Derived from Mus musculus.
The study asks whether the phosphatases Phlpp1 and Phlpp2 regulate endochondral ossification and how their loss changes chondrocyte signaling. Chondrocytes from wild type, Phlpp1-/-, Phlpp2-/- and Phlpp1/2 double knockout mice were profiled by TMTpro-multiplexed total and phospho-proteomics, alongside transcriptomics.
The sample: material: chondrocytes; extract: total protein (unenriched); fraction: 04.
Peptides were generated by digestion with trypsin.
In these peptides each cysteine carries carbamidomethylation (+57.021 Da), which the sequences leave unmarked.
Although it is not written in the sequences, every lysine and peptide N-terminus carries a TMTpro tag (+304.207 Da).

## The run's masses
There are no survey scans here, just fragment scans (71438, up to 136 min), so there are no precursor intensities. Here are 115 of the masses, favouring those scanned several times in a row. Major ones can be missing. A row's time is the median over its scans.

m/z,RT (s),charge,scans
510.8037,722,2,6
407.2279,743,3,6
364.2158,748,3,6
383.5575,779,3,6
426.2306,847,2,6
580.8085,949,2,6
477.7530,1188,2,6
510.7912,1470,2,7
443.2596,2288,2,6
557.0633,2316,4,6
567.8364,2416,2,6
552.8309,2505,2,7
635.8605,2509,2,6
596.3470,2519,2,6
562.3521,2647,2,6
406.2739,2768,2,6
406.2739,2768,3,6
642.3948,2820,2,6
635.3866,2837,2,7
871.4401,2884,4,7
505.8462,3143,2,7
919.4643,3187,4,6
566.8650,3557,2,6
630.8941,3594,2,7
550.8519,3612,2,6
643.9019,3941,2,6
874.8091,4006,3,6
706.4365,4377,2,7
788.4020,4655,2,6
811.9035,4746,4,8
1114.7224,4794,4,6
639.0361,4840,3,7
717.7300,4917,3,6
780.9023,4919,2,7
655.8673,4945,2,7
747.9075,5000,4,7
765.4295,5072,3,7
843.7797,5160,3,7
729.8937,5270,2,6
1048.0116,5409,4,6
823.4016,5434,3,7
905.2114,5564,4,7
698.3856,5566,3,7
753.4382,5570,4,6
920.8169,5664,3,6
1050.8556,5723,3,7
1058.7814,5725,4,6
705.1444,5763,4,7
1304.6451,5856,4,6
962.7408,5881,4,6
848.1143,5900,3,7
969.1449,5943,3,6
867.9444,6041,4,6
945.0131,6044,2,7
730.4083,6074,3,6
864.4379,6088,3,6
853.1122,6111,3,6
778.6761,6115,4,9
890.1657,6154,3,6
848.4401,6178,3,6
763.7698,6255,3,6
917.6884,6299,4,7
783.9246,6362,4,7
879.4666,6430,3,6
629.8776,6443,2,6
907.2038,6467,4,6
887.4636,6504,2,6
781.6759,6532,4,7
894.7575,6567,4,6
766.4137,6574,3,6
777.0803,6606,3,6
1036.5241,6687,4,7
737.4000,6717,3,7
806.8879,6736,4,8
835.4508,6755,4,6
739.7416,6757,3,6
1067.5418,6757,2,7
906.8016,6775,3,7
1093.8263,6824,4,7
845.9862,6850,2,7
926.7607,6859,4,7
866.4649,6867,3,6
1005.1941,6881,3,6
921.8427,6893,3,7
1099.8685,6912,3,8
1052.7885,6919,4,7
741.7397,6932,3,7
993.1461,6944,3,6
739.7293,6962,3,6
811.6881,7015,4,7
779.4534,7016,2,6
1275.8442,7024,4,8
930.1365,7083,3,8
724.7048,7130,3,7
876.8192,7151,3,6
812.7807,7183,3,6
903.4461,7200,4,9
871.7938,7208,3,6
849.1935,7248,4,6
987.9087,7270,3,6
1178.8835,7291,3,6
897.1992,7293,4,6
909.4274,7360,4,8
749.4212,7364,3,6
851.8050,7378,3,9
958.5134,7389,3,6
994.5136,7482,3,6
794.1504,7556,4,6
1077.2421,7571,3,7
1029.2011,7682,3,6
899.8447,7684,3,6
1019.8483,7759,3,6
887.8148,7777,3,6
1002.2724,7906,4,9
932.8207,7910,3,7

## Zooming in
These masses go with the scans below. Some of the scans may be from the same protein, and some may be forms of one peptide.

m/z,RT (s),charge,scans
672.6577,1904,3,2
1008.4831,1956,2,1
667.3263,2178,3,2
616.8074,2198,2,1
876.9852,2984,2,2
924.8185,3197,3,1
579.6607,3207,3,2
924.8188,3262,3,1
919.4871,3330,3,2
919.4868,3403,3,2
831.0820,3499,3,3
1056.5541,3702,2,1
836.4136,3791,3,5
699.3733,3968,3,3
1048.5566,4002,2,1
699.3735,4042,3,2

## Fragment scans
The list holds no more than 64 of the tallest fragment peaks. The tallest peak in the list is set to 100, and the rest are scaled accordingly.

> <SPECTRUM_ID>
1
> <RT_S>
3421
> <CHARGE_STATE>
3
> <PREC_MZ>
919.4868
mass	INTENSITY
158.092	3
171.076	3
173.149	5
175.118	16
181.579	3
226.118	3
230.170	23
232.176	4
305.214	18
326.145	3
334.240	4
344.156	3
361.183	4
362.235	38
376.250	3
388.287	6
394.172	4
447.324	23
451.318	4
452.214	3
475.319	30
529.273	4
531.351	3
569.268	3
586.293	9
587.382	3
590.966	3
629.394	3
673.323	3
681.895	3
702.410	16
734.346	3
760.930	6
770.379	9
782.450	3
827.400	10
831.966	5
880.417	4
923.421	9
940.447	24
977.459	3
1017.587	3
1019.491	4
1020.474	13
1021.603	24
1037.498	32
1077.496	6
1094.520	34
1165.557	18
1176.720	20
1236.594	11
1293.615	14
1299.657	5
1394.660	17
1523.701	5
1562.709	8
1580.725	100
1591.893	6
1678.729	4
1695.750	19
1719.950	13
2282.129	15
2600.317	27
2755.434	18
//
Best match: GLPGKDGETGAAGPP[Oxidation]GPSGPAGER
Confidence: 0.90
Source protein: Collagen alpha-1(II) chain (Col2a1, P28481)
Ion assignments: {"1580.725": "y18+", "362.235": "b1+", "1094.520": "y12+", "1037.498": "y11+", "475.319": "b2+", "940.447": "y10+", "447.324": "a2+", "1176.720": "b6+", "1695.750": "y19+", "1165.557": "y13+", "305.214": "whole tag", "1394.660": "y16+", "702.410": "internal PGKD", "175.118": "y1+", "2282.129": "y22+", "1293.615": "y15+", "1020.474": "y11-NH3+", "1719.950": "b13+", "1236.594": "y14+", "827.400": "y9+", "770.379": "y8+", "586.293": "y6+", "923.421": "y10-NH3+", "1562.709": "y18-H2O+", "760.930": "b10++", "1077.496": "y12-NH3+", "1591.893": "b11+", "1523.701": "y17+", "831.966": "b12++", "529.273": "y5+", "361.183": "y3+", "334.240": "a1+", "1019.491": "y11-H2O+", "1678.729": "y19-NH3+", "531.351": "b5++", "226.118": "internal AGP", "681.895": "b8++", "587.382": "internal PGK", "158.092": "y1-NH3+", "673.323": "y7+", "569.268": "y6-NH3+", "171.076": "internal P[Oxidation]G", "629.394": "b4+", "452.214": "internal PP[Oxidation]GPS", "344.156": "y3-NH3+"}

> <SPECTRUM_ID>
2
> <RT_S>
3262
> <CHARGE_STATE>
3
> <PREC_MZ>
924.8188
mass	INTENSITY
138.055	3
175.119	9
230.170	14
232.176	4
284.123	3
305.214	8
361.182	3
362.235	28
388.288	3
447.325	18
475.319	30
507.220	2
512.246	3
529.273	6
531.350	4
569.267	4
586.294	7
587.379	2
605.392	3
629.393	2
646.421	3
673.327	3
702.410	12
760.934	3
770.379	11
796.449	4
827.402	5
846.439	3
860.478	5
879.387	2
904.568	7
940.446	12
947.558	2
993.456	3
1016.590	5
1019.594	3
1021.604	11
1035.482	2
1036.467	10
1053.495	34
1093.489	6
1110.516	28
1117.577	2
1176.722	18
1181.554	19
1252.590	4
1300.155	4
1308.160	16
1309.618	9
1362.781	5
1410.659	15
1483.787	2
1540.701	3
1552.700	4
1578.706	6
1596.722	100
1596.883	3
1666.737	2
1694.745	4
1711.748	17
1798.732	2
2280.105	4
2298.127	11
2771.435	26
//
Compared with scan 1, the neutral mass is about 16.00 Da heavier. Recurring here: that scan's y1+, y3+, y5+, y6+, y7+, y8+, y9+ and y10+. Moved by the same mass: scan 1's y11+ to 1053.495, y12+ to 1110.516, y13+ to 1181.554, y14+ to 1252.590, y15+ to 1309.618.
Best match: GLPGKDGETGAAGP[Oxidation]P[Oxidation]GPSGPAGER
Confidence: 0.90
Source protein: Collagen alpha-1(II) chain (Col2a1, P28481)
Ion assignments: {"1596.722": "y18+", "1053.495": "y11+", "475.319": "b2+", "1110.516": "y12+", "362.235": "b1+", "1181.554": "y13+", "1176.722": "b6+", "447.325": "a2+", "1711.748": "y19+", "1410.659": "y16+", "702.410": "internal PGKD", "940.446": "y10+", "2298.127": "y22+", "770.379": "y8+", "1036.467": "y11-NH3+", "175.119": "y1+", "1309.618": "y15+", "305.214": "whole tag", "586.294": "y6+", "1578.706": "y18-H2O+", "1093.489": "y12-NH3+", "529.273": "y5+", "827.402": "y9+", "860.478": "b13++", "1362.781": "b8+", "796.449": "b11++", "1252.590": "y14+", "2280.105": "y22-H2O+", "531.350": "b5++", "569.267": "y6-NH3+", "284.123": "internal GP[Oxidation]P[Oxidation]", "361.182": "y3+", "512.246": "y5-NH3+", "760.934": "b10++", "673.327": "y7+", "1035.482": "y11-H2O+", "587.379": "internal PGK", "629.393": "b4+"}

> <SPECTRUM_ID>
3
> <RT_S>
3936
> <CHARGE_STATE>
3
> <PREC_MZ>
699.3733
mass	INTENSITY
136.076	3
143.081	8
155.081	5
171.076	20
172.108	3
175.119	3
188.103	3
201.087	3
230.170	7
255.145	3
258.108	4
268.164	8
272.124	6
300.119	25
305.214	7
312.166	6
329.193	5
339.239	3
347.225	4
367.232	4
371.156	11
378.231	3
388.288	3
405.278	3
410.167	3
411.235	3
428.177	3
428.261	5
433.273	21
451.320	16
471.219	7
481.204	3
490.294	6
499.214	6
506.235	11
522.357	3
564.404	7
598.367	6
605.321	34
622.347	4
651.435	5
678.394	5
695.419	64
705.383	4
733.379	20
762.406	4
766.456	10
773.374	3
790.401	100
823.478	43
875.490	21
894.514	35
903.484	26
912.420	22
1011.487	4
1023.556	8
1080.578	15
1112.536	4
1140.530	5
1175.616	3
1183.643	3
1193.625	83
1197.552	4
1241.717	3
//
Best match: QGDQGIP[Oxidation]GEAGAPGLVGPR
Confidence: 0.90
Source protein: Collagen alpha-1(II) chain (Col2a1, P28481)
Ion assignments: {"790.401": "b5+", "1193.625": "y13+", "695.419": "y7+", "823.478": "y9+", "894.514": "y10+", "605.321": "b3+", "903.484": "b6+", "300.119": "internal P[Oxidation]GE", "433.273": "b1+", "875.490": "a6+", "733.379": "b4+", "171.076": "internal P[Oxidation]G", "1080.578": "y12+", "371.156": "internal P[Oxidation]GEA", "766.456": "y8+", "143.081": "internal P[Oxidation]G-CO", "1023.556": "y11+", "268.164": "internal PGL", "305.214": "whole tag", "499.214": "internal P[Oxidation]GEAGA", "490.294": "b2+", "312.166": "y3-NH3+", "598.367": "y6+", "678.394": "y7-NH3+", "329.193": "y3+", "155.081": "internal PG", "428.261": "y4+", "367.232": "internal PGLV", "762.406": "a5+", "258.108": "internal GEA", "705.383": "a4+", "428.177": "internal P[Oxidation]GEAG", "411.235": "y4-NH3+", "255.145": "y2-NH3+", "175.119": "y1+", "1175.616": "y13-H2O+", "773.374": "b5-NH3+", "201.087": "internal EA", "405.278": "a1+"}

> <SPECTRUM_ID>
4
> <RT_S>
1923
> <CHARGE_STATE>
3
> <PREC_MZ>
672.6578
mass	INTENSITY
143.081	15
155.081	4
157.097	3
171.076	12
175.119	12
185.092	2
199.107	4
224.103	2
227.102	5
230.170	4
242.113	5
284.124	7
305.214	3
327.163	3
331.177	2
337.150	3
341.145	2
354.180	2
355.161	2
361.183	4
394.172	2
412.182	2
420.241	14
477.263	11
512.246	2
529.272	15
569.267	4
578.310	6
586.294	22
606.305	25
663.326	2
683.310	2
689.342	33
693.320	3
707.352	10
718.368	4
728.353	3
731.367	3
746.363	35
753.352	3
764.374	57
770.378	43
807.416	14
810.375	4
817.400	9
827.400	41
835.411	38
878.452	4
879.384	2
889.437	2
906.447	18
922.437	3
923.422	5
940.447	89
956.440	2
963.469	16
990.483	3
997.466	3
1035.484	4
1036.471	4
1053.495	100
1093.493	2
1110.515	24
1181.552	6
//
Against scan 1, the neutral mass is about 740.49 Da lighter. Recurring here: that scan's y1+, y3+, y5+, y6+, y8+, y9+ and y10+.
Best match: DGETGAAGP[Oxidation]P[Oxidation]GPSGPAGER
Confidence: 0.90
Source protein: Collagen alpha-1(II) chain (Col2a1, P28481)
Ion assignments: {"1053.495": "y11+", "940.447": "y10+", "764.374": "b5+", "770.378": "y8+", "827.400": "y9+", "835.411": "b6+", "746.363": "b5-H2O+", "689.342": "b4-H2O+", "606.305": "b3+", "1110.515": "y12+", "586.294": "y6+", "906.447": "b7+", "963.469": "b8+", "143.081": "internal AA", "529.272": "y5+", "807.416": "a6+", "420.241": "b1+", "171.076": "internal GP[Oxidation]", "175.119": "y1+", "477.263": "b2+", "707.352": "b4+", "817.400": "b6-H2O+", "284.124": "internal GP[Oxidation]P[Oxidation]", "1181.552": "y13+", "578.310": "a3+", "923.422": "y10-NH3+", "227.102": "internal P[Oxidation]P[Oxidation]", "242.113": "internal AGP[Oxidation]", "361.183": "y3+", "569.267": "y6-NH3+", "1035.484": "y11-H2O+", "1036.471": "y11-NH3+", "155.081": "internal GP", "810.375": "y9-NH3+", "878.452": "a7+", "199.107": "internal P[Oxidation]P[Oxidation]-CO", "922.437": "y10-H2O+", "157.097": "internal PS-CO", "305.214": "whole tag", "753.352": "y8-NH3+", "185.092": "internal PS", "512.246": "y5-NH3+", "355.161": "internal AGP[Oxidation]P[Oxidation]", "412.182": "internal P[Oxidation]GPSG", "341.145": "internal GP[Oxidation]P[Oxidation]G", "1093.493": "y12-NH3+"}

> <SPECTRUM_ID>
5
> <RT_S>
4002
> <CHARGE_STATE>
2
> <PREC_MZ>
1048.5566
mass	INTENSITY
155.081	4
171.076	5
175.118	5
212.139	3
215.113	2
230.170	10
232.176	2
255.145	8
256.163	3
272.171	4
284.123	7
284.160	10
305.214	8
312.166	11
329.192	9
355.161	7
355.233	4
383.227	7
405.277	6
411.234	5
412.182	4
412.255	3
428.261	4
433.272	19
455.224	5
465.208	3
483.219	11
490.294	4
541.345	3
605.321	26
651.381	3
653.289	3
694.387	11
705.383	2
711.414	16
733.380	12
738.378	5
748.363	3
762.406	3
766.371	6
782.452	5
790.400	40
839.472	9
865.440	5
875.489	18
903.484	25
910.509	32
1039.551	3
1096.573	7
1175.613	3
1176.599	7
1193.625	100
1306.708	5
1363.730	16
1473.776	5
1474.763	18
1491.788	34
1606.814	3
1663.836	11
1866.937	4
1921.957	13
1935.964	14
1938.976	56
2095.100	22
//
The same neutral mass as scan 3, in a different charge state. A modification may sit on another residue here, which would move the fragments between the two sites. Recurring here: that scan's b3+, b4+, b5+, b6+, y1+, y3+, y4+ and y13+.
Best match: QGDQGIPGEAGAP[Oxidation]GLVGPR
Confidence: 0.75
Source protein: Collagen alpha-1(II) chain (Col2a1, P28481), if the peptide is right
Ion assignments: {"1193.625": "y13+", "790.400": "b5+", "1491.788": "y16+", "910.509": "y10+", "605.321": "b3+", "903.484": "b6+", "433.272": "b1+", "1474.763": "y16-NH3+", "875.489": "a6+", "711.414": "y7+", "1363.730": "y15+", "733.380": "b4+", "694.387": "y7-NH3+", "1663.836": "y18+", "483.219": "internal PGEAGA", "312.166": "y3-NH3+", "284.160": "internal P[Oxidation]GL", "839.472": "y9+", "329.192": "y3+", "255.145": "y2-NH3+", "305.214": "whole tag", "284.123": "internal PGE", "1096.573": "y12+", "1176.599": "y13-NH3+", "383.227": "internal P[Oxidation]GLV", "355.161": "internal PGEA", "405.277": "a1+", "1473.776": "y16-H2O+", "411.234": "y4-NH3+", "171.076": "internal P[Oxidation]G", "1306.708": "y14+", "175.118": "y1+", "782.452": "y8+", "272.171": "y2+", "428.261": "y4+", "490.294": "b2+", "155.081": "internal PG", "412.182": "internal PGEAG", "541.345": "y5+", "1039.551": "y11+", "762.406": "a5+", "1606.814": "y17+", "1175.613": "y13-H2O+", "705.383": "a4+"}

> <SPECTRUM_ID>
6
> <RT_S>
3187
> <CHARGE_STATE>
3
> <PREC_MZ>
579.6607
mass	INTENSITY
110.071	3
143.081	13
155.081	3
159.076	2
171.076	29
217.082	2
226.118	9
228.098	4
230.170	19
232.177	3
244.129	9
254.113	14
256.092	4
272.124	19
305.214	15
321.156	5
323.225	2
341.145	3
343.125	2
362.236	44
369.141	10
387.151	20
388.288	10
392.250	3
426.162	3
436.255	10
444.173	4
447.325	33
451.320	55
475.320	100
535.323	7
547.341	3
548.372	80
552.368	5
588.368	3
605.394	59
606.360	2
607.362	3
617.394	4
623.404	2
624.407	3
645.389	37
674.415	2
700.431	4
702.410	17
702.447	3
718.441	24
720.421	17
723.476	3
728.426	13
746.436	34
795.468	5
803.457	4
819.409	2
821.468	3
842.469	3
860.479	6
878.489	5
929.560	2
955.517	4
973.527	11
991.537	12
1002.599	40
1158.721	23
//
Best match: GLP[Oxidation]GTP[Oxidation]GTDGPK
Confidence: 0.75
Source protein: Collagen alpha-1(II) chain (Col2a1, P28481), if the peptide is right
Ion assignments: {"475.320": "b2+", "548.372": "y2+", "605.394": "y3+", "451.320": "y1+", "362.236": "b1+", "645.389": "b4+", "746.436": "b5+", "447.325": "a2+", "171.076": "internal P[Oxidation]G", "718.441": "a5+", "387.151": "internal P[Oxidation]GTD", "272.124": "internal P[Oxidation]GT", "702.410": "y4-H2O+", "720.421": "y4+", "305.214": "whole tag", "254.113": "internal P[Oxidation]GT-H2O", "728.426": "b5-H2O+", "143.081": "internal P[Oxidation]G-CO", "991.537": "y7+", "973.527": "y7-H2O+", "860.479": "y6-H2O+", "878.489": "y6+", "444.173": "internal P[Oxidation]GTDG", "617.394": "a4+", "803.457": "y5-H2O+", "821.468": "y5+", "588.368": "b3+", "155.081": "internal GP", "217.082": "internal TD", "159.076": "internal GT"}

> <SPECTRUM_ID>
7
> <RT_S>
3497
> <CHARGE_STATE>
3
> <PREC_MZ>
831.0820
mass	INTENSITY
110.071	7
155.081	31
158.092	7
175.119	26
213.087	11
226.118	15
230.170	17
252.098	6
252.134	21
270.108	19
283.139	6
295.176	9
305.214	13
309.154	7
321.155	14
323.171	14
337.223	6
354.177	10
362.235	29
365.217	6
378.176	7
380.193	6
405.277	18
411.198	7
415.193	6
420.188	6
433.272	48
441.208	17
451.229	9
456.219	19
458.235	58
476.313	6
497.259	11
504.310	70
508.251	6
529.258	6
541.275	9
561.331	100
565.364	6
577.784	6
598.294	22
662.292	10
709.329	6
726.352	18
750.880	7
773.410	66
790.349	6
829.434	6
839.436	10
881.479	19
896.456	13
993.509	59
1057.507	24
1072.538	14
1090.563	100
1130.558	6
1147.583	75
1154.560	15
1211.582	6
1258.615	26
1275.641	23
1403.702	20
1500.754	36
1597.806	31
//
Best match: GAAGPDGPPGAQGPPGLQGM[Oxidation]PGER
Confidence: 0.99
Source protein: Collagen alpha-1(II) chain (Col2a1, P28481)
Ion assignments: {"561.331": "b4+", "1090.563": "y11-CH4SO+", "1147.583": "y12-CH4SO+", "504.310": "b3+", "773.410": "b6+", "993.509": "y10-CH4SO+", "458.235": "y4+", "433.272": "b2+", "1500.754": "y16-CH4SO+", "1597.806": "y17-CH4SO+", "362.235": "b1+", "175.119": "y1+", "1057.507": "y10+", "1275.641": "y13-CH4SO+", "598.294": "y6-CH4SO+", "252.134": "internal GPP", "1403.702": "y15-CH4SO+", "270.108": "internal GPD", "726.352": "y7-CH4SO+", "405.277": "a2+", "441.208": "y4-NH3+", "1154.560": "y11+", "226.118": "internal AGP", "323.171": "internal PPGA", "305.214": "whole tag", "896.456": "y9-CH4SO+", "497.259": "y10-CH4SO++", "354.177": "internal PGAQ", "839.436": "y8-CH4SO+", "662.292": "y6+", "451.229": "internal PPGAQ", "541.275": "y5-CH4SO+", "158.092": "y1-NH3+", "411.198": "internal PGAQG", "309.154": "internal GPPG", "476.313": "a3+", "380.193": "internal QGPP", "365.217": "internal PPGL", "508.251": "internal PPGAQG", "1211.582": "y12+", "577.784": "y11++", "283.139": "internal QGP", "529.258": "y10++", "790.349": "y7+"}

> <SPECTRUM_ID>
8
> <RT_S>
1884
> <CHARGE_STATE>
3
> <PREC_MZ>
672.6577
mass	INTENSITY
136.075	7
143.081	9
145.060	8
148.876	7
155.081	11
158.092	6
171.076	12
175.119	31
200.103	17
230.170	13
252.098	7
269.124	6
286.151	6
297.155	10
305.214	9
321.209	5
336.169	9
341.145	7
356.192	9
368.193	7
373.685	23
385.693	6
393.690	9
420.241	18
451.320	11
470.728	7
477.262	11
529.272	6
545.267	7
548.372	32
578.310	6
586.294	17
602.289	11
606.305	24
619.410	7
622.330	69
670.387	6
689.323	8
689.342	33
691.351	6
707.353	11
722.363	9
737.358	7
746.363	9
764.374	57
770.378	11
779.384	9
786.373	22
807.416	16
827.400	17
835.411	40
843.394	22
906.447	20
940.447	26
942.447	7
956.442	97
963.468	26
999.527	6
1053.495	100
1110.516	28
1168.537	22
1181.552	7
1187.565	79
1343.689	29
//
Best match: DGETGAAGPP[Oxidation]GPSGP[Oxidation]AGER
Confidence: 0.45
Next best: DGETGAAGP[Oxidation]P[Oxidation]GPSGPAGER (0.10); DGETGAAGP[Oxidation]PGPSGP[Oxidation]AGER (0.10); DGETGAAGPP[Oxidation]GP[Oxidation]SGPAGER (0.05)
Source protein: Collagen alpha-1(II) chain (Col2a1, P28481), if the peptide is right
Ion assignments for the leading candidate: {"1053.495": "y11+", "956.442": "y10+", "764.374": "b5+", "835.411": "b6+", "689.342": "b4-H2O+", "175.119": "y1+", "1110.516": "y12+", "963.468": "b8+", "606.305": "b3+", "843.394": "y9+", "786.373": "y8+", "906.447": "b7+", "420.241": "b1+", "200.103": "internal GAA", "807.416": "a6+", "171.076": "internal P[Oxidation]G", "602.289": "y6+", "155.081": "internal GP", "477.262": "b2+", "707.353": "b4+", "297.155": "internal AAGP", "393.690": "y8++", "305.214": "whole tag", "746.363": "b5-H2O+", "143.081": "internal AA", "145.060": "internal SG", "689.323": "y7+", "545.267": "y5+", "1181.552": "y13+", "578.310": "a3+", "158.092": "y1-NH3+", "286.151": "y2-H2O+"}

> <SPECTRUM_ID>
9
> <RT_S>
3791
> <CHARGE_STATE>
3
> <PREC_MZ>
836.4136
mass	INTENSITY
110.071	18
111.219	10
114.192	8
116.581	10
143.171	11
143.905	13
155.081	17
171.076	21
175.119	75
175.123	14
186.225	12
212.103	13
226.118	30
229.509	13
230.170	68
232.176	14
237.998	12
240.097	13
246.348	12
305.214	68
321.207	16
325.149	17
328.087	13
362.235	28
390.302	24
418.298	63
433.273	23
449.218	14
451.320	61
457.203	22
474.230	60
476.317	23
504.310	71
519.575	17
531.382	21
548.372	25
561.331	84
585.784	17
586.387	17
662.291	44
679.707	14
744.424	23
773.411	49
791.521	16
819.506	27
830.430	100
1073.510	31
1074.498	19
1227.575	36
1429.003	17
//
Relative to scan 7, the neutral mass is about 15.99 Da heavier. The peaks in common include that scan's b1+, b2+, b3+, b4+, b6+, y1+ and y6+. Moved by the same mass, divided by the ion's charge: scan 7's y4+ to 474.230, y10+ to 1073.510, y11++ to 585.784, y12+ to 1227.575.
Best match: GAAGPDGPPGAQGPP[Oxidation]GLQGMP[Oxidation]GER
Confidence: 0.70
Source protein: Collagen alpha-1(II) chain (Col2a1, P28481), if the peptide is right
Ion assignments: {"830.430": "b7+", "561.331": "b4+", "175.119": "y1+", "504.310": "b3+", "305.214": "whole tag", "474.230": "y4+", "773.411": "b6+", "662.291": "y6+", "1227.575": "y12+", "1073.510": "y10+", "226.118": "internal AGP", "362.235": "b1+", "476.317": "a3+", "433.273": "b2+", "457.203": "y4-NH3+", "171.076": "internal P[Oxidation]G", "585.784": "y11++", "155.081": "internal GP", "325.149": "internal GPP[Oxidation]G"}

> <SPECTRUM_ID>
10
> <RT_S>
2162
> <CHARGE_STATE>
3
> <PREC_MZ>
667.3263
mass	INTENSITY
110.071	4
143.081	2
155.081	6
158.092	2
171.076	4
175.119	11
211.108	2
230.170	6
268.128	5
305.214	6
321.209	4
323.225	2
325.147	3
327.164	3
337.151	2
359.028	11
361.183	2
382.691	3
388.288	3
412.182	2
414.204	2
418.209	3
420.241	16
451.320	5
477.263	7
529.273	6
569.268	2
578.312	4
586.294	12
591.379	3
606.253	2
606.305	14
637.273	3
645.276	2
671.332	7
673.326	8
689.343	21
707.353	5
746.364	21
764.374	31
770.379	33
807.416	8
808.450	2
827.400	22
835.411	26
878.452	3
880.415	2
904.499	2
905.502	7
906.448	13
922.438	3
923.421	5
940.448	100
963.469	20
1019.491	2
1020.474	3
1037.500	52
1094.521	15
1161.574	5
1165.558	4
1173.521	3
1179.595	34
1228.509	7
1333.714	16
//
Compared with scan 4, this peptide measures about 15.99 Da lighter. Shared peaks include scan 4's b8+, y1+, y3+, y5+, y6+, y8+, y9+ and y10+. Shifted by that mass: scan 4's y11+ to 1037.500, y12+ to 1094.521, y13+ to 1165.558.
Best match: DGETGAAGPP[Oxidation]GPSGPAGER
Confidence: 0.90
Source protein: Collagen alpha-1(II) chain (Col2a1, P28481)
Ion assignments: {"940.448": "y10+", "1037.500": "y11+", "770.379": "y8+", "764.374": "b5+", "835.411": "b6+", "827.400": "y9+", "746.364": "b5-H2O+", "689.343": "b4-H2O+", "963.469": "b8+", "420.241": "b1+", "1094.521": "y12+", "606.305": "b3+", "906.448": "b7+", "586.294": "y6+", "175.119": "y1+", "673.326": "y7+", "807.416": "a6+", "477.263": "b2+", "529.273": "y5+", "305.214": "whole tag", "155.081": "internal GP", "707.353": "b4+", "268.128": "internal GPP[Oxidation]", "923.421": "y10-NH3+", "1165.558": "y13+", "578.312": "a3+", "171.076": "internal P[Oxidation]G", "878.452": "a7+", "1020.474": "y11-NH3+", "922.438": "y10-H2O+", "412.182": "internal P[Oxidation]GPSG", "158.092": "y1-NH3+", "361.183": "y3+", "569.268": "y6-NH3+", "1019.491": "y11-H2O+", "211.108": "internal PP[Oxidation]", "143.081": "internal AA", "414.204": "y9++"}

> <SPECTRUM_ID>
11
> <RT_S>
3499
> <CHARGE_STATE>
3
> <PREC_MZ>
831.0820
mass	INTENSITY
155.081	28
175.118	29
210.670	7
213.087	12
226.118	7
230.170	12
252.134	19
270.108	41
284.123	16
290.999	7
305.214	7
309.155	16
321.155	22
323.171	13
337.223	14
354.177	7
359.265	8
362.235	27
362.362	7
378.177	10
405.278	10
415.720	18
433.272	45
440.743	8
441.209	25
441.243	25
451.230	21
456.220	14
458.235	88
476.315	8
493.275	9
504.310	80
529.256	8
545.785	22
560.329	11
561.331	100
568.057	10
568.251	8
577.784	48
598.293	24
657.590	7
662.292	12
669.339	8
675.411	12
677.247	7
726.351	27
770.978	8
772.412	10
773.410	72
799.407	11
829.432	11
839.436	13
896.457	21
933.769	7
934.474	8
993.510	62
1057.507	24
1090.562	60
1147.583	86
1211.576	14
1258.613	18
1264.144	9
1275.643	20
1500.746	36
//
Same precursor as scan 7 and at about the same time. Shared peaks include that scan's b6+, y1+, y4+, y6+, y10+, y10++, y11++ and y12+.
Best match: GAAGPDGPPGAQGPPGLQGM[Oxidation]PGER
Confidence: 0.90
Source protein: Collagen alpha-1(II) chain (Col2a1, P28481)
Ion assignments: {"561.331": "b4+", "458.235": "y4+", "1147.583": "y12-CH4SO+", "504.310": "b3+", "773.410": "b6+", "993.510": "y10-CH4SO+", "1090.562": "y11-CH4SO+", "577.784": "y11++", "433.272": "b2+", "270.108": "internal GPD", "1500.746": "y16-CH4SO+", "175.118": "y1+", "155.081": "internal GP", "362.235": "b1+", "726.351": "y7-CH4SO+", "441.209": "y4-NH3+", "598.293": "y6-CH4SO+", "1057.507": "y10+", "545.785": "y11-CH4SO++", "896.457": "y9-CH4SO+", "451.230": "internal PPGAQ", "1275.643": "y13-CH4SO+", "252.134": "internal GPP", "284.123": "internal PGE", "309.155": "internal GPPG", "1211.576": "y12+", "323.171": "internal PPGA", "839.436": "y8-CH4SO+", "662.292": "y6+", "213.087": "internal PD", "405.278": "a2+", "493.275": "internal PPGLQ", "529.256": "y10++", "476.315": "a3+", "226.118": "internal AGP", "305.214": "whole tag", "354.177": "internal PGAQ"}

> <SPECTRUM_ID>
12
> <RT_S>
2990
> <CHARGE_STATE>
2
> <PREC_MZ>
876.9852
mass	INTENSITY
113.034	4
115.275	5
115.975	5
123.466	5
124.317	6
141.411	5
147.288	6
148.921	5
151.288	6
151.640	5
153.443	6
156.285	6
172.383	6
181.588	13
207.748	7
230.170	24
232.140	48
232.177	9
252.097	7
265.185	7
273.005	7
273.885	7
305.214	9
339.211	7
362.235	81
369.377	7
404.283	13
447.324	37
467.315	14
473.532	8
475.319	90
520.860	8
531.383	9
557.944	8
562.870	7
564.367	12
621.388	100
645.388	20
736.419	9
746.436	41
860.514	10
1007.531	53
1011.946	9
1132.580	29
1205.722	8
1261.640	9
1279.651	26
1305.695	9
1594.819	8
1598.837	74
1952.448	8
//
Best match: GLP[Oxidation]GTP[Oxidation]GTDGP[Oxidation]K
Confidence: 0.75
Source protein: Collagen alpha-1(II) chain (Col2a1, P28481), if the peptide is right
Ion assignments: {"621.388": "y3+", "475.319": "b2+", "362.235": "b1+", "1007.531": "y7+", "746.436": "b5+", "447.324": "a2+", "1132.580": "b9+", "645.388": "b4+", "564.367": "y2+", "305.214": "whole tag", "736.419": "y4+"}

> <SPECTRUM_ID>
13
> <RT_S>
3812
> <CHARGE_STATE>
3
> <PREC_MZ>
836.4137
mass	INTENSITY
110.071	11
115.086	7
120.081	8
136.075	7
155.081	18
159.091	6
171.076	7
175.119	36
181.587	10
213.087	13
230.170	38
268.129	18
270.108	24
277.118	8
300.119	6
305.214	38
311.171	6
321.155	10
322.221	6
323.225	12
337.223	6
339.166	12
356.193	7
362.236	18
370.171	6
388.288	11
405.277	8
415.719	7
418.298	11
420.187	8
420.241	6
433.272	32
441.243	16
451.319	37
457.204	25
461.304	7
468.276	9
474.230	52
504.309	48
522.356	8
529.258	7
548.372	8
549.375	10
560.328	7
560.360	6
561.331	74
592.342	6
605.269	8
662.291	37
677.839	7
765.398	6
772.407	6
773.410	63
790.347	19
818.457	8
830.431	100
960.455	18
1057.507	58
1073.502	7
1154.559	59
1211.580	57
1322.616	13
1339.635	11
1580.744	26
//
Against scan 7, this peptide measures about 16.00 Da heavier. The peaks in common include scan 7's b6+, y1+, y6+, y7+, y10+, y10++, y11+ and y12+. Moved by the same mass: that scan's y4+ to 474.230.
Best match: GAAGPDGPP[Oxidation]GAQGPPGLQGMP[Oxidation]GER
Confidence: 0.70
Source protein: Collagen alpha-1(II) chain (Col2a1, P28481), if the peptide is right
Ion assignments: {"830.431": "b7+", "561.331": "b4+", "773.410": "b6+", "1154.559": "y11+", "1057.507": "y10+", "1211.580": "y12+", "474.230": "y4+", "504.309": "b3+", "305.214": "whole tag", "662.291": "y6+", "175.119": "y1+", "433.272": "b2+", "1580.744": "y16+", "457.204": "y4-NH3+", "270.108": "internal GPD", "790.347": "y7+", "155.081": "internal GP", "362.236": "b1+", "268.129": "internal GPP[Oxidation]", "960.455": "y9+", "1322.616": "y13-NH3+", "213.087": "internal PD", "339.166": "internal PP[Oxidation]GA", "1339.635": "y13+", "405.277": "a2+", "605.269": "y5+", "1073.502": "y23++", "171.076": "internal P[Oxidation]G", "529.258": "y10++", "356.193": "internal GLQG", "300.119": "internal P[Oxidation]GE", "370.171": "internal P[Oxidation]GAQ"}

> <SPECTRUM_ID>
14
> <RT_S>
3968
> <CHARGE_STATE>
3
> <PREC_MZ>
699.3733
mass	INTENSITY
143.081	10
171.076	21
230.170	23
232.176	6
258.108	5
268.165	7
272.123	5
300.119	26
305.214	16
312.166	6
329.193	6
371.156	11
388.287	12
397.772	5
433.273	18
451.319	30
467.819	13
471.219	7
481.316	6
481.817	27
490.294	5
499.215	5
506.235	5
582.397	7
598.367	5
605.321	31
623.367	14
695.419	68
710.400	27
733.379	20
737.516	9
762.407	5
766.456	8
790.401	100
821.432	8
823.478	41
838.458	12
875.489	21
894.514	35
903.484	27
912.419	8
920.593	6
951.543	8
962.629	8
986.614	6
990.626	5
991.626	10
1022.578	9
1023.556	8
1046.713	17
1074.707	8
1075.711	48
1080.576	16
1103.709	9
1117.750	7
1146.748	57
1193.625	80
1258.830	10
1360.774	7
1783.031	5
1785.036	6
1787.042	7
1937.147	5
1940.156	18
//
The same precursor as scan 3. Shared peaks include scan 3's y6+, y7+, y8+, y9+, y10+, y11+, y12+ and y13+.
Best match: QGDQGIP[Oxidation]GEAGAPGLVGPR
Confidence: 0.90
Source protein: Collagen alpha-1(II) chain (Col2a1, P28481)
Ion assignments: {"790.401": "b5+", "1193.625": "y13+", "695.419": "y7+", "823.478": "y9+", "894.514": "y10+", "605.321": "b3+", "903.484": "b6+", "300.119": "internal P[Oxidation]GE", "875.489": "a6+", "171.076": "internal P[Oxidation]G", "733.379": "b4+", "433.273": "b1+", "305.214": "whole tag", "1080.576": "y12+", "371.156": "internal P[Oxidation]GEA", "143.081": "internal P[Oxidation]G-CO", "1023.556": "y11+", "766.456": "y8+", "268.165": "internal PGL", "329.193": "y3+", "312.166": "y3-NH3+", "490.294": "b2+", "258.108": "internal GEA", "598.367": "y6+", "762.407": "a5+", "499.215": "internal P[Oxidation]GEAGA"}

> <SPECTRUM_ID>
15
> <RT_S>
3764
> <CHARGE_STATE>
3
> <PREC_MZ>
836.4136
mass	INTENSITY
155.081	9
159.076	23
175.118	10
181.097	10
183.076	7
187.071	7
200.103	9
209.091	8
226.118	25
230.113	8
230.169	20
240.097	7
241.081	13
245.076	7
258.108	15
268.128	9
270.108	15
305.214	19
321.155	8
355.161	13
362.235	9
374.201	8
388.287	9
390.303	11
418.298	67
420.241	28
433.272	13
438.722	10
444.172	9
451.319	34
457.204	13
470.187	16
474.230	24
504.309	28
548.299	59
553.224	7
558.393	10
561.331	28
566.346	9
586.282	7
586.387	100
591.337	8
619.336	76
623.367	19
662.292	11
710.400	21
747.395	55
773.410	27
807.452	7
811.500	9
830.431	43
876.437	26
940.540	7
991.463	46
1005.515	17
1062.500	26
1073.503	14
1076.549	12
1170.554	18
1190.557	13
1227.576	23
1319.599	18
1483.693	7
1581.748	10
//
Compared with scan 7, this peptide measures about 15.99 Da heavier. Recurring here: that scan's b1+, b2+, b3+, b4+, b6+, y1+ and y6+. Moved by the same mass: that scan's y4+ to 474.230, y10+ to 1073.503, y11+ to 1170.554, y12+ to 1227.576.
Best match: GAAGPDGPPGAQGPP[Oxidation]GLQGMP[Oxidation]GER
Confidence: 0.70
Source protein: Collagen alpha-1(II) chain (Col2a1, P28481), if the peptide is right
Ion assignments: {"830.431": "b7+", "561.331": "b4+", "504.309": "b3+", "773.410": "b6+", "226.118": "internal AGP", "474.230": "y4+", "1227.576": "y12+", "305.214": "whole tag", "1170.554": "y11+", "270.108": "internal GPD", "1073.503": "y10+", "457.204": "y4-NH3+", "433.272": "b2+", "662.292": "y6+", "175.118": "y1+", "181.097": "y3++", "268.128": "internal GPP[Oxidation]", "362.235": "b1+", "200.103": "internal AAG", "1483.693": "y15+"}

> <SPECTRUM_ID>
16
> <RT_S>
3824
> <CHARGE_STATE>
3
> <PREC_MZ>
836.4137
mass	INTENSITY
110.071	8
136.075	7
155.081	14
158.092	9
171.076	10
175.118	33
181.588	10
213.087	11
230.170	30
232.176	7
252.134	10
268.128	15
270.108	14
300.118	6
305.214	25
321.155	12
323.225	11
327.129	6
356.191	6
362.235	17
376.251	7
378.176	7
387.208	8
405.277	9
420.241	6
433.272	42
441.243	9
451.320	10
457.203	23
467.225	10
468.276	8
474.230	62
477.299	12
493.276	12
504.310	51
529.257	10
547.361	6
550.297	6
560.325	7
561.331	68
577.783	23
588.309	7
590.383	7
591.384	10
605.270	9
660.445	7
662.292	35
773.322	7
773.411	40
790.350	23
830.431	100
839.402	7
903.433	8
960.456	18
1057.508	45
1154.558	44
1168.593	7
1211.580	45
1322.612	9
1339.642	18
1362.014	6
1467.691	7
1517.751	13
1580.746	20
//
Against scan 7, this peptide measures about 16.00 Da heavier. The peaks in common include that scan's y1+, y6+, y7+, y10+, y10++, y11+, y11++ and y12+. Moved by the same mass: scan 7's y4+ to 474.230.
Best match: GAAGPDGPP[Oxidation]GAQGPPGLQGMP[Oxidation]GER
Confidence: 0.75
Source protein: Collagen alpha-1(II) chain (Col2a1, P28481), if the peptide is right
Ion assignments: {"830.431": "b7+", "561.331": "b4+", "474.230": "y4+", "504.310": "b3+", "1211.580": "y12+", "1057.508": "y10+", "1154.558": "y11+", "433.272": "b2+", "773.411": "b6+", "662.292": "y6+", "175.118": "y1+", "305.214": "whole tag", "577.783": "y11++", "790.350": "y7+", "457.203": "y4-NH3+", "1580.746": "y16+", "960.456": "y9+", "1339.642": "y13+", "362.235": "b1+", "268.128": "internal GPP[Oxidation]", "270.108": "internal GPD", "155.081": "internal GP", "493.276": "internal PPGLQ", "213.087": "internal PD", "467.225": "internal PP[Oxidation]GAQ", "252.134": "internal GPP", "529.257": "y10++", "171.076": "internal P[Oxidation]G", "405.277": "a2+", "158.092": "y1-NH3+", "1322.612": "y13-NH3+", "605.270": "y5+", "903.433": "y8+", "1467.691": "y15+", "1168.593": "b11+", "839.402": "y17++", "773.322": "y7-NH3+", "356.191": "internal GLQG", "300.118": "internal P[Oxidation]GE", "327.129": "internal GPDG", "550.297": "internal PPGLQG"}

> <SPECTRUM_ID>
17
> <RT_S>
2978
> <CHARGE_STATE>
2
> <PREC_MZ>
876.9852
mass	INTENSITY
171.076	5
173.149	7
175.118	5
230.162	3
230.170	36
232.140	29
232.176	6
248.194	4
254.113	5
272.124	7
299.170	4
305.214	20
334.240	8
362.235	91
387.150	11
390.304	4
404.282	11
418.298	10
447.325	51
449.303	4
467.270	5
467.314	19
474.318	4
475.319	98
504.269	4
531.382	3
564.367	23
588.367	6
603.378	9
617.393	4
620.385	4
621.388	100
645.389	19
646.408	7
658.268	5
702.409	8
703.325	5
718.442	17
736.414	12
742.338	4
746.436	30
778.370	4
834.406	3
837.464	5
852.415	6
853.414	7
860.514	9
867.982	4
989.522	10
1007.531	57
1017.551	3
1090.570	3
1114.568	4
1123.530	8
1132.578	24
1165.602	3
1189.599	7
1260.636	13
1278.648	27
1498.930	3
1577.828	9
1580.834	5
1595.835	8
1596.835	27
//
Best match: GLP[Oxidation]GTP[Oxidation]GTDGP[Oxidation]K
Confidence: 0.75
Source protein: Collagen alpha-1(II) chain (Col2a1, P28481), if the peptide is right
Ion assignments: {"621.388": "y3+", "475.319": "b2+", "362.235": "b1+", "1007.531": "y7+", "447.325": "a2+", "746.436": "b5+", "1278.648": "y10+", "1132.578": "b9+", "564.367": "y2+", "305.214": "whole tag", "645.389": "b4+", "718.442": "a5+", "1260.636": "y10-H2O+", "736.414": "y4+", "387.150": "internal P[Oxidation]GTD", "989.522": "y7-H2O+", "603.378": "y3-H2O+", "334.240": "a1+", "272.124": "internal P[Oxidation]GT", "1189.599": "b10+", "588.367": "b3+", "171.076": "internal P[Oxidation]G", "837.464": "y5+", "254.113": "internal P[Oxidation]GT-H2O", "867.982": "prec-H2O++", "1114.568": "b9-H2O+", "504.269": "y7++", "617.393": "a4+", "1090.570": "y8-H2O+", "1165.602": "y9+", "1017.551": "b8+"}

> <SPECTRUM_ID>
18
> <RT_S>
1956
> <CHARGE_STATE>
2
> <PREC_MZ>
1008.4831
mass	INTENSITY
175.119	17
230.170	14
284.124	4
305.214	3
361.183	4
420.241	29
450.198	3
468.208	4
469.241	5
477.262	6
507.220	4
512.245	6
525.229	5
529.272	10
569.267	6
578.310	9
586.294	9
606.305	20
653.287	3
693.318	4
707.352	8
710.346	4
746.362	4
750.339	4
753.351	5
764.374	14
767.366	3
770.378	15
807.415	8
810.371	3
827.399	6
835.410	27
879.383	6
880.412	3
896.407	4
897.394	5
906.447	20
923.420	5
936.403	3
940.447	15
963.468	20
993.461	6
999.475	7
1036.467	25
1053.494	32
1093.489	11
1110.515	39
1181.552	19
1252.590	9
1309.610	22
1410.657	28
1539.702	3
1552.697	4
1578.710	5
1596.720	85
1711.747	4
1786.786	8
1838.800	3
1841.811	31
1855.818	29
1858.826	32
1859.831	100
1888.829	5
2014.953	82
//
The same neutral mass as scan 4, in a different charge state. The peaks in common include that scan's y5+, y6+, y8+, y9+, y10+, y11+, y12+ and y13+.
Best match: DGETGAAGP[Oxidation]P[Oxidation]GPSGPAGER
Confidence: 0.90
Source protein: Collagen alpha-1(II) chain (Col2a1, P28481)
Ion assignments: {"1596.720": "y18+", "1110.515": "y12+", "1053.494": "y11+", "420.241": "b1+", "1410.657": "y16+", "835.410": "b6+", "1036.467": "y11-NH3+", "1309.610": "y15+", "906.447": "b7+", "606.305": "b3+", "963.468": "b8+", "1181.552": "y13+", "175.119": "y1+", "940.447": "y10+", "770.378": "y8+", "764.374": "b5+", "1093.489": "y12-NH3+", "529.272": "y5+", "1252.590": "y14+", "578.310": "a3+", "586.294": "y6+", "707.352": "b4+", "807.415": "a6+", "999.475": "prec-H2O++", "827.399": "y9+", "477.262": "b2+", "569.267": "y6-NH3+", "512.245": "y5-NH3+", "923.420": "y10-NH3+", "1578.710": "y18-H2O+", "525.229": "internal P[Oxidation]P[Oxidation]GPSG", "753.351": "y8-NH3+", "284.124": "internal GP[Oxidation]P[Oxidation]", "468.208": "internal P[Oxidation]P[Oxidation]GPS", "746.362": "b5-H2O+", "361.183": "y3+", "305.214": "whole tag", "810.371": "y9-NH3+", "1539.702": "y17+"}

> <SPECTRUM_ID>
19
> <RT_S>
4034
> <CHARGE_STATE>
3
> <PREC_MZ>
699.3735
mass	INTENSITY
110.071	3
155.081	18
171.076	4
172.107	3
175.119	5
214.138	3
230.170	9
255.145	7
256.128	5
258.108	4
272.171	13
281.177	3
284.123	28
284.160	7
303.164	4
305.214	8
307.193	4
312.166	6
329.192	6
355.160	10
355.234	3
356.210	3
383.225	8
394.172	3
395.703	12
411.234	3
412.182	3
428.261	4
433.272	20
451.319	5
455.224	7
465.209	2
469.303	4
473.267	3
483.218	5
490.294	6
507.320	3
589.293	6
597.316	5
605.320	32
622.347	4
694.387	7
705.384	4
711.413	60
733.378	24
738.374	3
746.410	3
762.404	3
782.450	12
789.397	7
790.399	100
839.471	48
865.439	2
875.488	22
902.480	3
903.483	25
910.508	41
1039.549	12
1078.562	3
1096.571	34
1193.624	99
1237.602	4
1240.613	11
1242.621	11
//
The same precursor as scan 3, but 2 min later. A modification may sit on another residue here, which would move the fragments between the two sites. Shared peaks include that scan's b3+, b4+, b5+, b6+, y1+, y3+, y4+ and y13+.
Best match: QGDQGIPGEAGAP[Oxidation]GLVGPR
Confidence: 0.70
Source protein: Collagen alpha-1(II) chain (Col2a1, P28481), if the peptide is right
Ion assignments: {"790.399": "b5+", "1193.624": "y13+", "711.413": "y7+", "839.471": "y9+", "910.508": "y10+", "1096.571": "y12+", "605.320": "b3+", "284.123": "internal PGE", "903.483": "b6+", "733.378": "b4+", "875.488": "a6+", "433.272": "b1+", "155.081": "internal PG", "272.171": "y2+", "782.450": "y8+", "1039.549": "y11+", "1240.613": "b10-NH3+", "355.160": "internal PGEA", "305.214": "whole tag", "383.225": "internal P[Oxidation]GLV", "694.387": "y7-NH3+", "284.160": "internal P[Oxidation]GL", "255.145": "y2-NH3+", "329.192": "y3+", "312.166": "y3-NH3+", "490.294": "b2+", "597.316": "y13++", "175.119": "y1+", "483.218": "internal PGEAGA", "258.108": "internal GEA", "171.076": "internal P[Oxidation]G", "705.384": "a4+", "428.261": "y4+", "356.210": "y7++", "762.404": "a5+", "412.182": "internal PGEAG", "411.234": "y4-NH3+", "473.267": "b2-NH3+", "1078.562": "y12-H2O+"}

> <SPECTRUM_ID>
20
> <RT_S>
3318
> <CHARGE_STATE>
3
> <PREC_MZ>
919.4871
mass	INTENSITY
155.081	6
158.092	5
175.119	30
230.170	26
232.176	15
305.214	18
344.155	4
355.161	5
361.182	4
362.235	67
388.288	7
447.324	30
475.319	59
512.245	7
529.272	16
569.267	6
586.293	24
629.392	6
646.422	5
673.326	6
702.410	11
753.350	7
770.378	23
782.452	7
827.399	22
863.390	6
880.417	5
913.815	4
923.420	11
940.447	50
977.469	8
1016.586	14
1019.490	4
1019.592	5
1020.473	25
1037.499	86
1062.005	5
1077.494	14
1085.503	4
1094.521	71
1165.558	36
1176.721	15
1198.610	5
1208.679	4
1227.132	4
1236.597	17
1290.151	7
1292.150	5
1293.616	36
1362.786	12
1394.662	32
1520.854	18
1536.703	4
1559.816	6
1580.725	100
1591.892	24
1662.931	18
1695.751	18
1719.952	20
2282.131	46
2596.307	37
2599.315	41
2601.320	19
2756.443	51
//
The same precursor as scan 1, but 2 min earlier. The peaks in common include that scan's y12+, y13+, y14+, y15+, y16+, y18+, y19+ and y22+.
Best match: GLPGKDGETGAAGPP[Oxidation]GPSGPAGER
Confidence: 0.90
Source protein: Collagen alpha-1(II) chain (Col2a1, P28481)
Ion assignments: {"1580.725": "y18+", "1037.499": "y11+", "1094.521": "y12+", "362.235": "b1+", "475.319": "b2+", "2756.443": "prec+", "940.447": "y10+", "2282.131": "y22+", "1293.616": "y15+", "1165.558": "y13+", "1394.662": "y16+", "447.324": "a2+", "175.119": "y1+", "1020.473": "y11-NH3+", "1591.892": "b11+", "586.293": "y6+", "770.378": "y8+", "827.399": "y9+", "1719.952": "b13+", "1520.854": "b10+", "1662.931": "b12+", "305.214": "whole tag", "1695.751": "y19+", "1236.597": "y14+", "529.272": "y5+", "1176.721": "b6+", "1077.494": "y12-NH3+", "1362.786": "b8+", "702.410": "internal PGKD", "923.420": "y10-NH3+", "753.350": "y8-NH3+", "512.245": "y5-NH3+", "673.326": "y7+", "155.081": "internal PG", "569.267": "y6-NH3+", "629.392": "b4+", "158.092": "y1-NH3+", "355.161": "internal P[Oxidation]GPS", "344.155": "y3-NH3+", "361.182": "y3+", "1019.490": "y11-H2O+", "913.815": "prec-NH3+++"}

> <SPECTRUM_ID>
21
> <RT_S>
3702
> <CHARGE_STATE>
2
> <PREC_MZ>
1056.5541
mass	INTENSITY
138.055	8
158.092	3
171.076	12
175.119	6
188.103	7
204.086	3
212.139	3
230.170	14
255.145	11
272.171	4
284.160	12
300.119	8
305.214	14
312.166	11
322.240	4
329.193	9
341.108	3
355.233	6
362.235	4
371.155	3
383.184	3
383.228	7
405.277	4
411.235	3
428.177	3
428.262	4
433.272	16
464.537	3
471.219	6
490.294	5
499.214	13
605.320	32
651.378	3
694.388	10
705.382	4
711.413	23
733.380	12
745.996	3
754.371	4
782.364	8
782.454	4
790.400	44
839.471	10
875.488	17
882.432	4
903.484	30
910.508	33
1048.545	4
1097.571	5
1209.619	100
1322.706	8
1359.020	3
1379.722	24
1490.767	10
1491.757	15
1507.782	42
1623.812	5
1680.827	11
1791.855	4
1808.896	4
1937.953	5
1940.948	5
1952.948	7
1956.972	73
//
Relative to scan 3, this peptide measures about 16.00 Da heavier. Recurring here: scan 3's b2+, b3+, b4+, b5+, b6+, y1+, y3+ and y4+. Shifted by that mass: that scan's y7+ to 711.413, y8+ to 782.454, y9+ to 839.471, y10+ to 910.508, y13+ to 1209.619.
Best match: QGDQGIP[Oxidation]GEAGAP[Oxidation]GLVGPR
Confidence: 0.70
Source protein: Collagen alpha-1(II) chain (Col2a1, P28481), if the peptide is right
Ion assignments: {"1209.619": "y13+", "790.400": "b5+", "1507.782": "y16+", "910.508": "y10+", "605.320": "b3+", "903.484": "b6+", "1379.722": "y15+", "711.413": "y7+", "875.488": "a6+", "433.272": "b1+", "305.214": "whole tag", "499.214": "internal P[Oxidation]GEAGA", "171.076": "internal P[Oxidation]G", "284.160": "internal GIP[Oxidation]", "733.380": "b4+", "312.166": "y3-NH3+", "255.145": "y2-NH3+", "1490.767": "y16-NH3+", "839.471": "y9+", "694.388": "y7-NH3+", "329.193": "y3+", "1322.706": "y14+", "300.119": "internal P[Oxidation]GE", "383.228": "internal P[Oxidation]GLV", "175.119": "y1+", "490.294": "b2+", "705.382": "a4+", "405.277": "a1+", "782.454": "y8+", "428.262": "y4+", "272.171": "y2+", "411.235": "y4-NH3+", "428.177": "internal P[Oxidation]GEAG", "158.092": "y1-NH3+", "371.155": "internal P[Oxidation]GEA"}

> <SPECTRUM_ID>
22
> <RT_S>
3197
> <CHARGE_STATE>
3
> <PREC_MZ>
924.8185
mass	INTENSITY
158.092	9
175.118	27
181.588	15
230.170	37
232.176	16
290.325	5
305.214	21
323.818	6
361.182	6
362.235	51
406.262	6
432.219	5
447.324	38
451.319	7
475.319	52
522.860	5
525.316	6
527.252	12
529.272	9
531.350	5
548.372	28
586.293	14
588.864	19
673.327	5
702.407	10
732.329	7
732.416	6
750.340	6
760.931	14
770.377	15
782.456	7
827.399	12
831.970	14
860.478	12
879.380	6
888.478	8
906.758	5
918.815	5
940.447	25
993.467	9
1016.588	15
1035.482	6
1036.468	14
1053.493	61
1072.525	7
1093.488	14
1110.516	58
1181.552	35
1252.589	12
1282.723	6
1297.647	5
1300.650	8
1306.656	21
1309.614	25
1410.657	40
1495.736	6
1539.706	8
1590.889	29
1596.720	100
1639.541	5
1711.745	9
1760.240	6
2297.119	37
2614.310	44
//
The same precursor as scan 2. The peaks in common include that scan's y11+, y12+, y13+, y14+, y15+, y16+, y18+ and y19+.
Best match: GLPGKDGETGAAGP[Oxidation]P[Oxidation]GPSGPAGER
Confidence: 0.90
Source protein: Collagen alpha-1(II) chain (Col2a1, P28481)
Ion assignments: {"1596.720": "y18+", "1053.493": "y11+", "1110.516": "y12+", "475.319": "b2+", "362.235": "b1+", "1410.657": "y16+", "447.324": "a2+", "1181.552": "y13+", "175.118": "y1+", "1309.614": "y15+", "940.447": "y10+", "305.214": "whole tag", "588.864": "b6++", "770.377": "y8+", "760.931": "b10++", "1036.468": "y11-NH3+", "831.970": "b12++", "1093.488": "y12-NH3+", "586.293": "y6+", "527.252": "y11++", "860.478": "b13++", "1252.589": "y14+", "827.399": "y9+", "702.407": "internal PGKD", "1711.745": "y19+", "158.092": "y1-NH3+", "529.272": "y5+", "1539.706": "y17+", "888.478": "internal PGKDGE", "1072.525": "y20++", "361.182": "y3+", "1035.482": "y11-H2O+", "732.416": "b9++", "673.327": "y7+", "918.815": "prec-H2O+++", "531.350": "b5++", "432.219": "y4+"}

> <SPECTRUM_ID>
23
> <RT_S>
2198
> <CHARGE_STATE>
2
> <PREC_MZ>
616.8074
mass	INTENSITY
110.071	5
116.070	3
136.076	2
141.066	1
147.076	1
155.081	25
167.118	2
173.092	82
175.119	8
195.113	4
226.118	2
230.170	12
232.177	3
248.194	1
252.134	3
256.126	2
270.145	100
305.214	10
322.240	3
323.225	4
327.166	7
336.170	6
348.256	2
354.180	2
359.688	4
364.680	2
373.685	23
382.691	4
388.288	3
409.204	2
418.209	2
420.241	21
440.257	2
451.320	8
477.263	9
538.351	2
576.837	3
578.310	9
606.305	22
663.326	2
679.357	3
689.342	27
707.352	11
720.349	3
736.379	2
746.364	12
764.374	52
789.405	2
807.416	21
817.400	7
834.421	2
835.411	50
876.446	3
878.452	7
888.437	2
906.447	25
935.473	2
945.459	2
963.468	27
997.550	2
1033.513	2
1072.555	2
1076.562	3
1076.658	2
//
Relative to scan 10, this peptide measures about 767.36 Da lighter. Recurring here: that scan's b1+, b2+, b3+, b4+, b5+, b6+, b7+ and b8+. Shifted by that mass: that scan's y10+ to 173.092 (y2+ here), y11+ to 270.145 (y3+ here), y12+ to 327.166 (y4+ here).
Best match: DGETGAAGPPG
Confidence: 0.99
Source protein: Collagen alpha-1(II) chain (Col2a1, P28481)
Ion assignments: {"270.145": "y3+", "173.092": "y2+", "764.374": "b5+", "835.411": "b6+", "963.468": "b8+", "689.342": "b4-H2O+", "155.081": "y2-H2O+", "906.447": "b7+", "606.305": "b3+", "807.416": "a6+", "420.241": "b1+", "746.364": "b5-H2O+", "707.352": "b4+", "305.214": "whole tag", "477.263": "b2+", "578.310": "a3+", "817.400": "b6-H2O+", "878.452": "a7+", "327.166": "y4+", "195.113": "internal PP", "252.134": "y3-H2O+", "679.357": "a4+", "888.437": "b7-H2O+", "226.118": "internal AGP", "945.459": "b8-H2O+", "736.379": "a5+", "935.473": "a8+", "167.118": "internal PP-CO"}

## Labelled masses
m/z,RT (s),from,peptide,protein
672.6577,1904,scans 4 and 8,DGETGAAGP[Oxidation]P[Oxidation]GPSGPAGER,Col2a1
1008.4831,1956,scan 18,DGETGAAGP[Oxidation]P[Oxidation]GPSGPAGER,Col2a1
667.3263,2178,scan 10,DGETGAAGPP[Oxidation]GPSGPAGER,Col2a1
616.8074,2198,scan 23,DGETGAAGPPG,Col2a1
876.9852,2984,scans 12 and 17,GLP[Oxidation]GTP[Oxidation]GTDGP[Oxidation]K (uncertain),"Col2a1, if the peptide is right"
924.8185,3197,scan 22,GLPGKDGETGAAGP[Oxidation]P[Oxidation]GPSGPAGER,Col2a1
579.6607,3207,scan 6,GLP[Oxidation]GTP[Oxidation]GTDGPK (uncertain),"Col2a1, if the peptide is right"
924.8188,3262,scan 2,GLPGKDGETGAAGP[Oxidation]P[Oxidation]GPSGPAGER,Col2a1
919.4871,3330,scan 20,GLPGKDGETGAAGPP[Oxidation]GPSGPAGER,Col2a1
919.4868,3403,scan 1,GLPGKDGETGAAGPP[Oxidation]GPSGPAGER,Col2a1
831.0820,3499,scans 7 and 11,GAAGPDGPPGAQGPPGLQGM[Oxidation]PGER,Col2a1
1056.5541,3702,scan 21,QGDQGIP[Oxidation]GEAGAP[Oxidation]GLVGPR (uncertain),"Col2a1, if the peptide is right"
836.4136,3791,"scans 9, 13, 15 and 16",GAAGPDGPP[Oxidation]GAQGPPGLQGMP[Oxidation]GER (uncertain),"Col2a1, if the peptide is right"
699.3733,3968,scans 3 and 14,QGDQGIP[Oxidation]GEAGAPGLVGPR,Col2a1
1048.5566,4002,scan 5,QGDQGIPGEAGAP[Oxidation]GLVGPR (uncertain),"Col2a1, if the peptide is right"
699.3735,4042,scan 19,QGDQGIPGEAGAP[Oxidation]GLVGPR (uncertain),"Col2a1, if the peptide is right"

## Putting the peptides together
- Scans 1, 2, 3, 4, 7, 10, 11, 14, 18, 20, 22 and 23: 5 peptides of Collagen alpha-1(II) chain (Col2a1, P28481). These scans cover residues 630-653, 680-698 and 732-755 of its 1487 residues. Scans 5, 6, 8, 9, 12, 13, 15, 16, 17, 19 and 21 may belong here too.